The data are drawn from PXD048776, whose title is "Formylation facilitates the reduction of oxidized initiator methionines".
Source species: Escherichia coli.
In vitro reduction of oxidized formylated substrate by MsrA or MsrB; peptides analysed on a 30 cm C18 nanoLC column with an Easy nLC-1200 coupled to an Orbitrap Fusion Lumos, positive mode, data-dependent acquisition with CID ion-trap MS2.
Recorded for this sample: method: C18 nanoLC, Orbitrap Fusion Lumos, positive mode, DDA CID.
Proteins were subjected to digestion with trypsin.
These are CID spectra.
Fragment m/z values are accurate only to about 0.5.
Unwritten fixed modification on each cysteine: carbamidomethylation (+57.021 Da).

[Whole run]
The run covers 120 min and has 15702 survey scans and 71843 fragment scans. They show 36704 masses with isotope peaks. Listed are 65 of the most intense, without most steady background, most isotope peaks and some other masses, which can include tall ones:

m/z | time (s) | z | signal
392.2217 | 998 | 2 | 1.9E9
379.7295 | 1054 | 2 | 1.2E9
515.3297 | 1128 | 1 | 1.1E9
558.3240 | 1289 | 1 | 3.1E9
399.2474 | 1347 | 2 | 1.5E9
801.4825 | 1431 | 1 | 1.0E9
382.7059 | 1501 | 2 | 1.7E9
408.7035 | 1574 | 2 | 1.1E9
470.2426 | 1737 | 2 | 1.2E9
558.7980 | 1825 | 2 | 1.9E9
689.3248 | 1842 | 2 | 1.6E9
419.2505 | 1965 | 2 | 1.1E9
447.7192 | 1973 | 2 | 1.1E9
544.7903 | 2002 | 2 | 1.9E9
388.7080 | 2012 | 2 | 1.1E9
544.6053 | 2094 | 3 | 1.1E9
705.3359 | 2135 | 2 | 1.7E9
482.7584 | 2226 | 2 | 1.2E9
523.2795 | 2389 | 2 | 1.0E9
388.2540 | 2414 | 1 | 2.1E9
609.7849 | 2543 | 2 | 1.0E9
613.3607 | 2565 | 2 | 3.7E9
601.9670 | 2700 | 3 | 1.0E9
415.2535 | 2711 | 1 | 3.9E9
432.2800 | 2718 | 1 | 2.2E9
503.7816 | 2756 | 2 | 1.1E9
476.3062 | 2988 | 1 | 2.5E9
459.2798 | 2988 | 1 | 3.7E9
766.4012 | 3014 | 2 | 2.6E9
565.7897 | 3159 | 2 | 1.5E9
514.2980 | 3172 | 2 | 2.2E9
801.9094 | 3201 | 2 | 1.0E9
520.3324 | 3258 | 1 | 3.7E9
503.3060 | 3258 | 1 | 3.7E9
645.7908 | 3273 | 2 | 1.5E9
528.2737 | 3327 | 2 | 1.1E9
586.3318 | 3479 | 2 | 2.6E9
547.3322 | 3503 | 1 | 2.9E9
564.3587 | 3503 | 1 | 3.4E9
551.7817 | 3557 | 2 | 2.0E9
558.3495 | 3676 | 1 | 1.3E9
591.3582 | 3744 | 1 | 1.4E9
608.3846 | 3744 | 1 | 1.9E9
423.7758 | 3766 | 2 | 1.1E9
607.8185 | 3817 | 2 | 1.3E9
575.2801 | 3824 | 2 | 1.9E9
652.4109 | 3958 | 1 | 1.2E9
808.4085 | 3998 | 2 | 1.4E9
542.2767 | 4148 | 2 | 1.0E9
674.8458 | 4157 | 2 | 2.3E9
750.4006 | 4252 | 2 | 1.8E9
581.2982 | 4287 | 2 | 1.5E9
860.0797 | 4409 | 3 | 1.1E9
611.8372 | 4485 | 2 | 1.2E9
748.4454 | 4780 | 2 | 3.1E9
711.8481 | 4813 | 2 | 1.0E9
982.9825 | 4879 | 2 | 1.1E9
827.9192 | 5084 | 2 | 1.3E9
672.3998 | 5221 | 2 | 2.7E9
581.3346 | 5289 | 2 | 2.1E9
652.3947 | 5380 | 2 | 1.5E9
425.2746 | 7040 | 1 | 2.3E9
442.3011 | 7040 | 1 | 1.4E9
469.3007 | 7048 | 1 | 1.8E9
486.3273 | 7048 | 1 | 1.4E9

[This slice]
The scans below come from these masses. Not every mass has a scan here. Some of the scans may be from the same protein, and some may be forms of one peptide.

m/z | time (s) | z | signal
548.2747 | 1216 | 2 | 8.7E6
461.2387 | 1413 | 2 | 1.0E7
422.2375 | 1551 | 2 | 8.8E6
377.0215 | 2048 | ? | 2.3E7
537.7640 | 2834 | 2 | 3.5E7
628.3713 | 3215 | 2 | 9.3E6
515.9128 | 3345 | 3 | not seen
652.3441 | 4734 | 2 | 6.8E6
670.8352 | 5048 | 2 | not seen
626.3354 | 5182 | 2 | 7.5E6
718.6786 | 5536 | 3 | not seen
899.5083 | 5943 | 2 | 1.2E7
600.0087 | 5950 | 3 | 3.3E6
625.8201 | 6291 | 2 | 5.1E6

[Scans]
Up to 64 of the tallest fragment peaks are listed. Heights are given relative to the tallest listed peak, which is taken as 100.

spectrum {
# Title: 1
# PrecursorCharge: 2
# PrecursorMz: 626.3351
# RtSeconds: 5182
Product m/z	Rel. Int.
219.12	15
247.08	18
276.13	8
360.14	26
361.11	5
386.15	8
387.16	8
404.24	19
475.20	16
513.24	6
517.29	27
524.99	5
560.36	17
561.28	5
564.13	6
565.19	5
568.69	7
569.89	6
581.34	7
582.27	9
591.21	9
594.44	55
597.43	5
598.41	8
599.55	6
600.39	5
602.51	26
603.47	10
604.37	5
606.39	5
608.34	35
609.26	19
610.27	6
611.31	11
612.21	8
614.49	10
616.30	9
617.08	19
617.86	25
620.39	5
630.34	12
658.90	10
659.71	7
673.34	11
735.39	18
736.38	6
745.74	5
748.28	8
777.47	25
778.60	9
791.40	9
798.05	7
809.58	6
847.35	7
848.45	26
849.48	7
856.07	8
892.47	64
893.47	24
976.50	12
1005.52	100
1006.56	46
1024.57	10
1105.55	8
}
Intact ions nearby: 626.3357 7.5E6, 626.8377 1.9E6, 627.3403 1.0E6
Top candidate: M[+15.9949]VLDFLLQEK [very strong, 99%]
Protein: Glutamate-pyruvate aminotransferase AlaA (alaA, P0A959)
Peak labels: a2 (219.12) | b2 (247.08) | y2 (276.13) | b3 (360.14) | b3 isotope (361.11) | y3-H2O (386.15) | y3-NH3 (387.16) | y3 (404.24) | b4 (475.20) | y4 (517.29) | y5 (630.34) | b6 (735.39) | b6 isotope (736.38) | y6 (777.47) | y6 isotope (778.60) | b7 (848.45) | b7 isotope (849.48) | y7 (892.47) | y7 isotope (893.47) | b8 (976.50) | y8 (1005.52) | y8 isotope (1006.56) | b9 (1105.55)

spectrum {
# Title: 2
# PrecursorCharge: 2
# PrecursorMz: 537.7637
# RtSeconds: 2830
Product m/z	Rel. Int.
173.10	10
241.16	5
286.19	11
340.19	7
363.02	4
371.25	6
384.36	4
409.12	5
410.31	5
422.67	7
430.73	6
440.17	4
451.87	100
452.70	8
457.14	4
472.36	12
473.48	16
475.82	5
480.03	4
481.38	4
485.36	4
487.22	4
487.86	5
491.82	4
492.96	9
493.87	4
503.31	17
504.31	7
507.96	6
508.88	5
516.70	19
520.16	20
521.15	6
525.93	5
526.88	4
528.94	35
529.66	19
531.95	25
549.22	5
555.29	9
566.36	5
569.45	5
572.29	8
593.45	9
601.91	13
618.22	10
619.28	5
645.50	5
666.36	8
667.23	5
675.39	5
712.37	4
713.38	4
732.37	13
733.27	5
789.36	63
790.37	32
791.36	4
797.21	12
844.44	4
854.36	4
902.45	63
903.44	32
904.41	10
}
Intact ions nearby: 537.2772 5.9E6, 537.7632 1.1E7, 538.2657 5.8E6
Top candidate: TALGNDYHAL [very strong, 99%]
Protein: Peptidase B (pepB, P37095)
Peak labels: b2 (173.10) | b3 (286.19) | y3 (340.19) | b5-NH3 (440.17) | y8^2 (451.87) | b9^2 (472.36) | y4-H2O (485.36) | y9^2 (487.22) | y4 (503.31) | y4 isotope (504.31) | p-H2O^2 (528.94) | b6-NH3 (555.29) | b6 (572.29) | y5 (618.22) | y5 isotope (619.28) | y6 (732.37) | y6 isotope (733.27) | y7 (789.36) | y7 isotope (790.37) | a8 (844.44) | b8-H2O (854.36) | y8 (902.45) | y8 isotope (903.44)

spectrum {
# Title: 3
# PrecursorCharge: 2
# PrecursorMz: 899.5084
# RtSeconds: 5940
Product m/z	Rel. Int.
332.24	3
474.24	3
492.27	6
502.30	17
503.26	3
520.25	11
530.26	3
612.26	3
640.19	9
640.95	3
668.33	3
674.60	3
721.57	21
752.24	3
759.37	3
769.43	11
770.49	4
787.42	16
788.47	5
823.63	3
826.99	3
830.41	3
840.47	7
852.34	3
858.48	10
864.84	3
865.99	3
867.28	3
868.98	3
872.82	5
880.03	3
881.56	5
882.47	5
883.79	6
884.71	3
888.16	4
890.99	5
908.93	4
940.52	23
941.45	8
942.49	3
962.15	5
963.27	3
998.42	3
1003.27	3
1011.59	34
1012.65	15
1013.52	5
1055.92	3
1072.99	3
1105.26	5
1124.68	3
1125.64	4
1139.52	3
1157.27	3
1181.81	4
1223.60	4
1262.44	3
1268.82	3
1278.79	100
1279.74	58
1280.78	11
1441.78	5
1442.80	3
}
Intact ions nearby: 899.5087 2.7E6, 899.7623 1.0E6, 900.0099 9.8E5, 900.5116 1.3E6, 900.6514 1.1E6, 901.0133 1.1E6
Top candidate: LGSVYPGIAPDVVEILR [very strong, 99%]
Protein: Putative uric acid sigma-54-dependent transcriptional regulator UacR (uacR, Q46802)
Peak labels: a5 (492.27) | b5-H2O (502.30) | b5 (520.25) | y4 (530.26) | y12^2 (640.19) | y13^2 (721.57) | b8-H2O (769.43) | b8-H2O isotope (770.49) | b8 (787.42) | b8 isotope (788.47) | b9-H2O (840.47) | b9 (858.48) | y8 (940.52) | y8 isotope (941.45) | y9 (1011.59) | y9 isotope (1012.65) | y10 (1124.68) | y11 (1181.81) | b13 (1268.82) | y12 (1278.79) | y12 isotope (1279.74) | y13 (1441.78) | y13 isotope (1442.80)

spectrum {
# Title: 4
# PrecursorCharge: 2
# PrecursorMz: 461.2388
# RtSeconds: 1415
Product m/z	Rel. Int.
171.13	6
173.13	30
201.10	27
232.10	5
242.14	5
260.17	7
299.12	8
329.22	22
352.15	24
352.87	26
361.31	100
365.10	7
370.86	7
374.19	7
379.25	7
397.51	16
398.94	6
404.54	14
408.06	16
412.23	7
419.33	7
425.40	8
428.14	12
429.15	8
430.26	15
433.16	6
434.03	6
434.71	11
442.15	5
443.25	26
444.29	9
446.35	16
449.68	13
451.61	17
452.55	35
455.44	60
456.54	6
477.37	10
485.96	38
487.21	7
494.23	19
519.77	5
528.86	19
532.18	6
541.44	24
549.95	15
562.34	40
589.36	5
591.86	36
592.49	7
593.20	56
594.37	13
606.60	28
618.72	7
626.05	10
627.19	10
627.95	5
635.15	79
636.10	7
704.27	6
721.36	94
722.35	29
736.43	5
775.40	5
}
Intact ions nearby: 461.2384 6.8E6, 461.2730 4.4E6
Top candidate: SIQVEM[+15.9949]AK [very strong, 99%]
Protein: Betaine aldehyde dehydrogenase (betB, Q7AH91)
Peak labels: a2 (173.13) | b2 (201.10) | b3 (329.22) | y6^2 (361.31) | y3 (365.10) | b4 (428.14) | p-H2O^2 (452.55) | y4 (494.23) | y5 (593.20) | y5 isotope (594.37) | y6 (721.36) | y6 isotope (722.35) | b7 (775.40)

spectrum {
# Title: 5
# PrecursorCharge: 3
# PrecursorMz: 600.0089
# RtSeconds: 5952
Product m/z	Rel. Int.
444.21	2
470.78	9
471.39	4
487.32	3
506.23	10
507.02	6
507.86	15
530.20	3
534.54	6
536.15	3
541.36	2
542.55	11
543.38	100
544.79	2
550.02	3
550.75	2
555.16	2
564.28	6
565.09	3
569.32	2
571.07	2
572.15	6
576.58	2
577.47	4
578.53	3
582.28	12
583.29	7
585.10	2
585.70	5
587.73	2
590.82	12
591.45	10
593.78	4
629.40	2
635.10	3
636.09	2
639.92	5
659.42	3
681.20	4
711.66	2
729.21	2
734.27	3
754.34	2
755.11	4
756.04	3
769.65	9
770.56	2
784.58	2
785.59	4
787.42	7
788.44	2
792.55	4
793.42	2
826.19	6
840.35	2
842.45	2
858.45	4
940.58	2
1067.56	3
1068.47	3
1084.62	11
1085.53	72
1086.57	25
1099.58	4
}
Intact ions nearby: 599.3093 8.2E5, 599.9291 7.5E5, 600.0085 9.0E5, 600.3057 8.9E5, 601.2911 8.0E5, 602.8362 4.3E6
Same neutral mass as scan 3, at another charge and at about the same time. The peaks in common include scan 3's b8, b9, y4, y8 and y12^2.
Top candidate: LGSVYPGIAPDVVEILR [strong, 90%]
Protein: Putative uric acid sigma-54-dependent transcriptional regulator UacR (uacR, Q46802)
Peak labels: y8^2 (470.78) | y9^2 (506.23) | y4 (530.20) | y11-H2O^2 (582.28) | y11^2 (591.45) | y5 (629.40) | y12^2 (639.92) | b8 (787.42) | b8 isotope (788.44) | b9 (858.45) | y8 (940.58)

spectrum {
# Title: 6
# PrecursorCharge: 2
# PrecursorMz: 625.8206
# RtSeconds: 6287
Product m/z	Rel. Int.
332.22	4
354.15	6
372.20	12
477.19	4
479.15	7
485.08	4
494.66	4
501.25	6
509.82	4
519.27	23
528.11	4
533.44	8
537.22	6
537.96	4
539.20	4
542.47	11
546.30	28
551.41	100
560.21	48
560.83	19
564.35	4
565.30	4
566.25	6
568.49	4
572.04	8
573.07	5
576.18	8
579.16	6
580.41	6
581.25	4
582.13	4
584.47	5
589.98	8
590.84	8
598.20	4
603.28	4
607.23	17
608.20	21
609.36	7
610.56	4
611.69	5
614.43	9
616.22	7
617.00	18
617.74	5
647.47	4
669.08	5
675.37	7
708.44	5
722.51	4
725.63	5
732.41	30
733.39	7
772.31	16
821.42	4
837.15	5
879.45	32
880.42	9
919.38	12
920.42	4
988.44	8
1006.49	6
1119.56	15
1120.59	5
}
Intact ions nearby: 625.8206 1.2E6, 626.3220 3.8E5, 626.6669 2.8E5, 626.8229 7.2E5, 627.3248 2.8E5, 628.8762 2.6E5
Top candidate: EEIFGPVM[+15.9949]SIL [very strong, 99%]
Protein: Betaine aldehyde dehydrogenase (betB, Q7AH91)
Peak labels: y3 (332.22) | b3-H2O (354.15) | b3 (372.20) | y4 (479.15) | b4-H2O (501.25) | b4 (519.27) | b5 (576.18) | p-H2O^2 (617.00) | y6 (675.37) | y7 (732.41) | y7 isotope (733.39) | b7 (772.31) | y8 (879.45) | y8 isotope (880.42) | b8 (919.38) | b8 isotope (920.42) | b9-H2O (988.44) | b9 (1006.49) | b10 (1119.56) | b10 isotope (1120.59)

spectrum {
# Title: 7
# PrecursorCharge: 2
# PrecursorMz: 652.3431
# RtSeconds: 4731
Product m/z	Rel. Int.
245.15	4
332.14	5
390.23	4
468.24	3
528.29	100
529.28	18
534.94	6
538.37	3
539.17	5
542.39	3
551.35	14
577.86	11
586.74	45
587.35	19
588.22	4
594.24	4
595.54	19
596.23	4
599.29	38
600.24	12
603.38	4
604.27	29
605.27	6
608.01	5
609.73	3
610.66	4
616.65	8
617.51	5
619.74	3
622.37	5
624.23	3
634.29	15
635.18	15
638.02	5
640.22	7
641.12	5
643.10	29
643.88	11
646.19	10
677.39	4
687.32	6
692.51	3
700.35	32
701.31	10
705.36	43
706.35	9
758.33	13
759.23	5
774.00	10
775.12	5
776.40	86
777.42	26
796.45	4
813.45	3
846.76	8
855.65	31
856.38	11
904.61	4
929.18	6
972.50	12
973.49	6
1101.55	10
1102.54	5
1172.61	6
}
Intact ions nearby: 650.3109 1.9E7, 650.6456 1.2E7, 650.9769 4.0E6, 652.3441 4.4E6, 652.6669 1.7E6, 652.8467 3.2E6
Top candidate: LTEM[+15.9949]ITAPVEAL [very strong, 99%]
Protein: Ribosome maturation factor RimP (rimP, P0A8B0)
Peak labels: y3 (332.14) | y5 (528.29) | y5 isotope (529.28) | y6 (599.29) | y6 isotope (600.24) | b5 (604.27) | b5 isotope (605.27) | p-H2O^2 (643.10) | a6 (677.39) | b6-H2O (687.32) | y7 (700.35) | y7 isotope (701.31) | b6 (705.36) | b6 isotope (706.35) | b7-H2O (758.33) | b7-H2O isotope (759.23) | b7 (776.40) | b7 isotope (777.42) | y8 (813.45) | b9 (972.50) | b9 isotope (973.49) | b10 (1101.55) | b10 isotope (1102.54)

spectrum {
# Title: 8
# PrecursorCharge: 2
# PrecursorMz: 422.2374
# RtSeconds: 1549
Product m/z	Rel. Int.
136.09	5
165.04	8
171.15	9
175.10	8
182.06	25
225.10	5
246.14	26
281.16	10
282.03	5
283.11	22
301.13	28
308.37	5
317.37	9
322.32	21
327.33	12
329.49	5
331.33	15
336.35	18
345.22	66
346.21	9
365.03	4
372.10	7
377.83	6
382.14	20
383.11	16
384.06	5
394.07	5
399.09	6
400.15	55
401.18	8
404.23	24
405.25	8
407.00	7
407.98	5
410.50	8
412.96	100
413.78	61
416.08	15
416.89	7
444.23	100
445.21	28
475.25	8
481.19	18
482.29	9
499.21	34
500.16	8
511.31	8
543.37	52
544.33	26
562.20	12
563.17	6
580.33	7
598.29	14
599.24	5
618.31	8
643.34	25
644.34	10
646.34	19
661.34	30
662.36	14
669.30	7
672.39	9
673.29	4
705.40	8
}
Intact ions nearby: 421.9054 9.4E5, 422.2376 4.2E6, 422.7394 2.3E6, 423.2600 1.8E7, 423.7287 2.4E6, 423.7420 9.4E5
Top candidate: N[+0.9840]GQVVVAR [strong, 95%]
Protein: LexA repressor (lexA, P0A7C4)
Peak labels: y1 (175.10) | y2 (246.14) | b3-H2O (283.11) | b3 (301.13) | y6^2 (336.35) | y3 (345.22) | b4-H2O (382.14) | b4 (400.15) | b4 isotope (401.18) | p-H2O^2 (412.96) | y4 (444.23) | y4 isotope (445.21) | b5-H2O (481.19) | b5 (499.21) | b5 isotope (500.16) | y5 (543.37) | b6-H2O (580.33) | b6 (598.29) | b6 isotope (599.24) | b7 (669.30)

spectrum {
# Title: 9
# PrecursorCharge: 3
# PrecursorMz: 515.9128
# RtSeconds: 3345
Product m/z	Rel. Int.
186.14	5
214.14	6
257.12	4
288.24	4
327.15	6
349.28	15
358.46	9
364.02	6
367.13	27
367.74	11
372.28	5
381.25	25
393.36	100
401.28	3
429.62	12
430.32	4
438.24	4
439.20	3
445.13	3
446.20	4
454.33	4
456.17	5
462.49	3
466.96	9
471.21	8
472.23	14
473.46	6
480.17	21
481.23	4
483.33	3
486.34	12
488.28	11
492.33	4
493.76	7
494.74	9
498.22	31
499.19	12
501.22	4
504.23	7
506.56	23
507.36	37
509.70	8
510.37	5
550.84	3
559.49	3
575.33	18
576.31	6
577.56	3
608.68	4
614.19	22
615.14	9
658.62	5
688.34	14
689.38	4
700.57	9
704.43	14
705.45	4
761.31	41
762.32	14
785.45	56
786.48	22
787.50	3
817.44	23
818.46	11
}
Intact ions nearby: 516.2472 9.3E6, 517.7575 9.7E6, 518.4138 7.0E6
Top candidate: VHDDM[+15.9949]FPLEEVAK [very strong, 98%]
Protein: Exodeoxyribonuclease III (xthA, P09030)
Peak labels: b6^2 (381.25) | y7^2 (393.36) | b7^2 (429.62) | y4 (446.20) | y8^2 (466.96) | b8^2 (486.34) | b9^2 (550.84) | y5 (575.33) | y5 isotope (576.31) | b5 (614.19) | b5 isotope (615.14) | y6 (688.34) | y6 isotope (689.38) | b12^2 (700.57) | b6 (761.31) | b6 isotope (762.32) | y7 (785.45) | y7 isotope (786.48)

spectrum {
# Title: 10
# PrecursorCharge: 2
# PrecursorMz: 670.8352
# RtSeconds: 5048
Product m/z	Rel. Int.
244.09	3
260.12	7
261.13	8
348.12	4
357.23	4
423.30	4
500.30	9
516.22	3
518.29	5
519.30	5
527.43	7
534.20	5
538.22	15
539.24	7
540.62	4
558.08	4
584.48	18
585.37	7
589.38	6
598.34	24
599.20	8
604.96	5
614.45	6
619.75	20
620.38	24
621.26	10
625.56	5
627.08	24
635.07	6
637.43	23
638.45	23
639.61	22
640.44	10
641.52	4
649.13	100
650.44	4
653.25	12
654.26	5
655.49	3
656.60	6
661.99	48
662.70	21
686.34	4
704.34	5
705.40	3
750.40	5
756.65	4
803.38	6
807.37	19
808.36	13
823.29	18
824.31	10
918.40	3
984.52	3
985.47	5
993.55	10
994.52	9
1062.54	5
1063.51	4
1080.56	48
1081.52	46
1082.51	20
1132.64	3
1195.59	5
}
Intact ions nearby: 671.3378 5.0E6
Top candidate: LM[+15.9949]SWGLVDTFR [very strong, 99%]
Protein: Exodeoxyribonuclease III (xthA, P09030)
Peak labels: b2 (261.13) | b3 (348.12) | y3 (423.30) | b4-H2O (516.22) | b4 (534.20) | y4 (538.22) | y10^2 (614.45) | y5-NH3 (620.38) | y5-NH3 isotope (621.26) | y5 (637.43) | p-H2O^2 (661.99) | p-NH3^2 (662.70) | b6-H2O (686.34) | b6 (704.34) | y6 (750.40) | b7 (803.38) | y7 (807.37) | y7 isotope (808.36) | b8 (918.40) | y8 (993.55) | y9-H2O (1062.54) | y9 (1080.56)

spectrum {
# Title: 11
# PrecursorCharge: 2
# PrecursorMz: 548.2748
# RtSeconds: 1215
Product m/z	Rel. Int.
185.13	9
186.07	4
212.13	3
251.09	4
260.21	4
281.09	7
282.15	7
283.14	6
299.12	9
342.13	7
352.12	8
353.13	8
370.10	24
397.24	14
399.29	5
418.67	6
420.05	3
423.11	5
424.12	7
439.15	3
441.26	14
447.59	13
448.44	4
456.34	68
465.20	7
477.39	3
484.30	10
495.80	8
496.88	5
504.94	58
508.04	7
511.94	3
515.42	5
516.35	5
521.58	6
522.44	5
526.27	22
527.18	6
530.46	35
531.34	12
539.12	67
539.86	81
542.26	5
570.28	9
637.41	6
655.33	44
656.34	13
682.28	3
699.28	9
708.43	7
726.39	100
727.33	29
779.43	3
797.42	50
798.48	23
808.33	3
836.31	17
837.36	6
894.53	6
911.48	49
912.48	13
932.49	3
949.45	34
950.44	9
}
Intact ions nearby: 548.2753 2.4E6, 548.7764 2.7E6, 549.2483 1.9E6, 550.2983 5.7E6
Top candidate: SPNAAEEHLK [very strong, 99%]
Protein: LexA repressor (lexA, P0A7C4)
Peak labels: b2 (185.13) | y2 (260.21) | b3-H2O (281.09) | b3-NH3 (282.15) | b3 (299.12) | a4 (342.13) | b4-H2O (352.12) | b4 (370.10) | y3 (397.24) | y7^2 (399.29) | b5-H2O (423.11) | b5-NH3 (424.12) | b5 (441.26) | y8^2 (456.34) | y9-H2O^2 (495.80) | y9^2 (504.94) | y4 (526.27) | y4 isotope (527.18) | p-H2O^2 (539.12) | a6 (542.26) | b6 (570.28) | y5-H2O (637.41) | y5 (655.33) | y5 isotope (656.34) | b7-NH3 (682.28) | b7 (699.28) | y6-H2O (708.43) | y6 (726.39) | y6 isotope (727.33) | y7-H2O (779.43) | y7 (797.42) | y7 isotope (798.48) | a8 (808.33) | b8 (836.31) | b8 isotope (837.36) | y8-NH3 (894.53) | y8 (911.48) | y8 isotope (912.48) | b9-NH3 (932.49) | b9 (949.45) | b9 isotope (950.44)

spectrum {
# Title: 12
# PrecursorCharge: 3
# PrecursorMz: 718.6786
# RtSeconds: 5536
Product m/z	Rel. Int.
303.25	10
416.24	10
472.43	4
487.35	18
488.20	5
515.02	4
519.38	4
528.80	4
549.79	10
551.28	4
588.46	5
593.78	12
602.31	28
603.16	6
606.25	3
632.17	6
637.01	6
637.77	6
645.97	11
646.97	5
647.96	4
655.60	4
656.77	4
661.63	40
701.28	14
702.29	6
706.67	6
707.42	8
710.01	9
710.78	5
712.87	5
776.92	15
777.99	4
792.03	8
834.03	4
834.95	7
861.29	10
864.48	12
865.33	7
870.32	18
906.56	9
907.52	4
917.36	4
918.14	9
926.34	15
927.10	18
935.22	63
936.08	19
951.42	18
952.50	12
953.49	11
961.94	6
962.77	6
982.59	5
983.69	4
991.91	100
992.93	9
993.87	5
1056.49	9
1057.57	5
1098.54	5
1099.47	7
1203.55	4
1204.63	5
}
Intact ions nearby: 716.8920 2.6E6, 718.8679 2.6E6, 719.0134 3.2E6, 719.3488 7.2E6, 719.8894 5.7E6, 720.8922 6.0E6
Top candidate: TALGNDYHALFSFDDALAGR [very strong, 99%]
Protein: Peptidase B (pepB, P37095)
Peak labels: y3 (303.25) | y4 (416.24) | y5 (487.35) | y5 isotope (488.20) | b10^2 (528.80) | y10^2 (549.79) | b11-NH3^2 or b11-H2O^2 (593.78) | y6 (602.31) | y6 isotope (603.16) | y11^2 (606.25) | b12^2 (645.97) | y18^3 (661.63) | b14^2 (776.92) | y14^2 (792.03) | y8 (864.48) | y8 isotope (865.33) | b16^2 (870.32) | y16^2 (906.56) | b9-NH3 or b17^2 (926.34) | y17^2 (935.22) | y9 (951.42) | y9 isotope (952.50) | b18^2 (961.94) | y18^2 (991.91) | b10 (1056.49) | b10 isotope (1057.57) | y10 (1098.54) | b11 (1203.55)

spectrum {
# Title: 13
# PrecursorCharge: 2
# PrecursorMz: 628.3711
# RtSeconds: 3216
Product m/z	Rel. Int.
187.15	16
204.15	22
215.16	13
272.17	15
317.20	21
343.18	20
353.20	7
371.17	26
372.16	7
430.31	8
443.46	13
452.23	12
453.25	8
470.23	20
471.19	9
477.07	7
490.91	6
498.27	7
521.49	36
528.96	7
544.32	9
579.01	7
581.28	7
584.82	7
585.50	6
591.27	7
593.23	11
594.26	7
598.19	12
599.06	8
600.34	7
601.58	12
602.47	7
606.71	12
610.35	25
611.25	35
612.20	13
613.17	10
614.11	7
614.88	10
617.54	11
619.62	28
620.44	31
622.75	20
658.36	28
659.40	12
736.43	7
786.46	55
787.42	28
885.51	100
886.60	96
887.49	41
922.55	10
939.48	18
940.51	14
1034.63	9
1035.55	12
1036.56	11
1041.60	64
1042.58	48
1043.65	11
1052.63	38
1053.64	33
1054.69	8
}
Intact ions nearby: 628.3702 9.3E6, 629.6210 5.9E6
Top candidate: TLGVVQNNIIGK [very strong, 99%]
Protein: Putative uric acid sigma-54-dependent transcriptional regulator UacR (uacR, Q46802)
Peak labels: a2 (187.15) | y2 (204.15) | b2 (215.16) | b3 (272.17) | y3 (317.20) | a4 (343.18) | b4-H2O (353.20) | b4 (371.17) | b4 isotope (372.16) | y4 (430.31) | y8^2 (443.46) | b5-H2O (452.23) | b5 (470.23) | b5 isotope (471.19) | y10^2 (521.49) | y5 (544.32) | b6-NH3 (581.28) | p-H2O^2 (619.62) | y6 (658.36) | y6 isotope (659.40) | y7 (786.46) | y7 isotope (787.42) | y8 (885.51) | b9-NH3 (922.55) | b9 (939.48) | b10-H2O (1034.63) | b10-NH3 (1035.55) | y10 (1041.60) | y10 isotope (1042.58) | b10 (1052.63)

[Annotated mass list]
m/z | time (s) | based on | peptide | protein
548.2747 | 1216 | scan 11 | SPNAAEEHLK | lexA
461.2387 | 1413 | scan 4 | SIQVEM[+15.9949]AK | betB
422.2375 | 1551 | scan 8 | N[+0.9840]GQVVVAR | lexA
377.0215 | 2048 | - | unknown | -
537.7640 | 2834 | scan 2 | TALGNDYHAL | pepB
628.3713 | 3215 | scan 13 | TLGVVQNNIIGK | uacR
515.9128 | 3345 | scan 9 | VHDDM[+15.9949]FPLEEVAK | xthA
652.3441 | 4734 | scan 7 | LTEM[+15.9949]ITAPVEAL | rimP
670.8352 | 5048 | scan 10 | LM[+15.9949]SWGLVDTFR | xthA
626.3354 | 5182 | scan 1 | M[+15.9949]VLDFLLQEK | alaA
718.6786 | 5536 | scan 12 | TALGNDYHALFSFDDALAGR | pepB
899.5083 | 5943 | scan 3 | LGSVYPGIAPDVVEILR | uacR
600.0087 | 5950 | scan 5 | LGSVYPGIAPDVVEILR | uacR
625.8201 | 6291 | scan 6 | EEIFGPVM[+15.9949]SIL | betB

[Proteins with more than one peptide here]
- Scans 2 and 12: 2 peptides of Peptidase B (pepB, P37095). These scans cover residues 311-330 of its 427 residues.
- Scans 3, 5 and 13: 2 peptides of Putative uric acid sigma-54-dependent transcriptional regulator UacR (uacR, Q46802). These scans cover residues 192-203 and 466-482 of its 592 residues.
- Scans 4 and 6: 2 peptides of Betaine aldehyde dehydrogenase (betB, Q7AH91). These scans cover residues 386-396 and 478-485 of its 490 residues.
- Scans 8 and 11: 2 peptides of LexA repressor (lexA, P0A7C4). These scans cover residues 39-48 and 141-148 of its 202 residues.
- Scans 9 and 10: 2 peptides of Exodeoxyribonuclease III (xthA, P09030). These scans cover residues 37-49 and 190-200 of its 268 residues.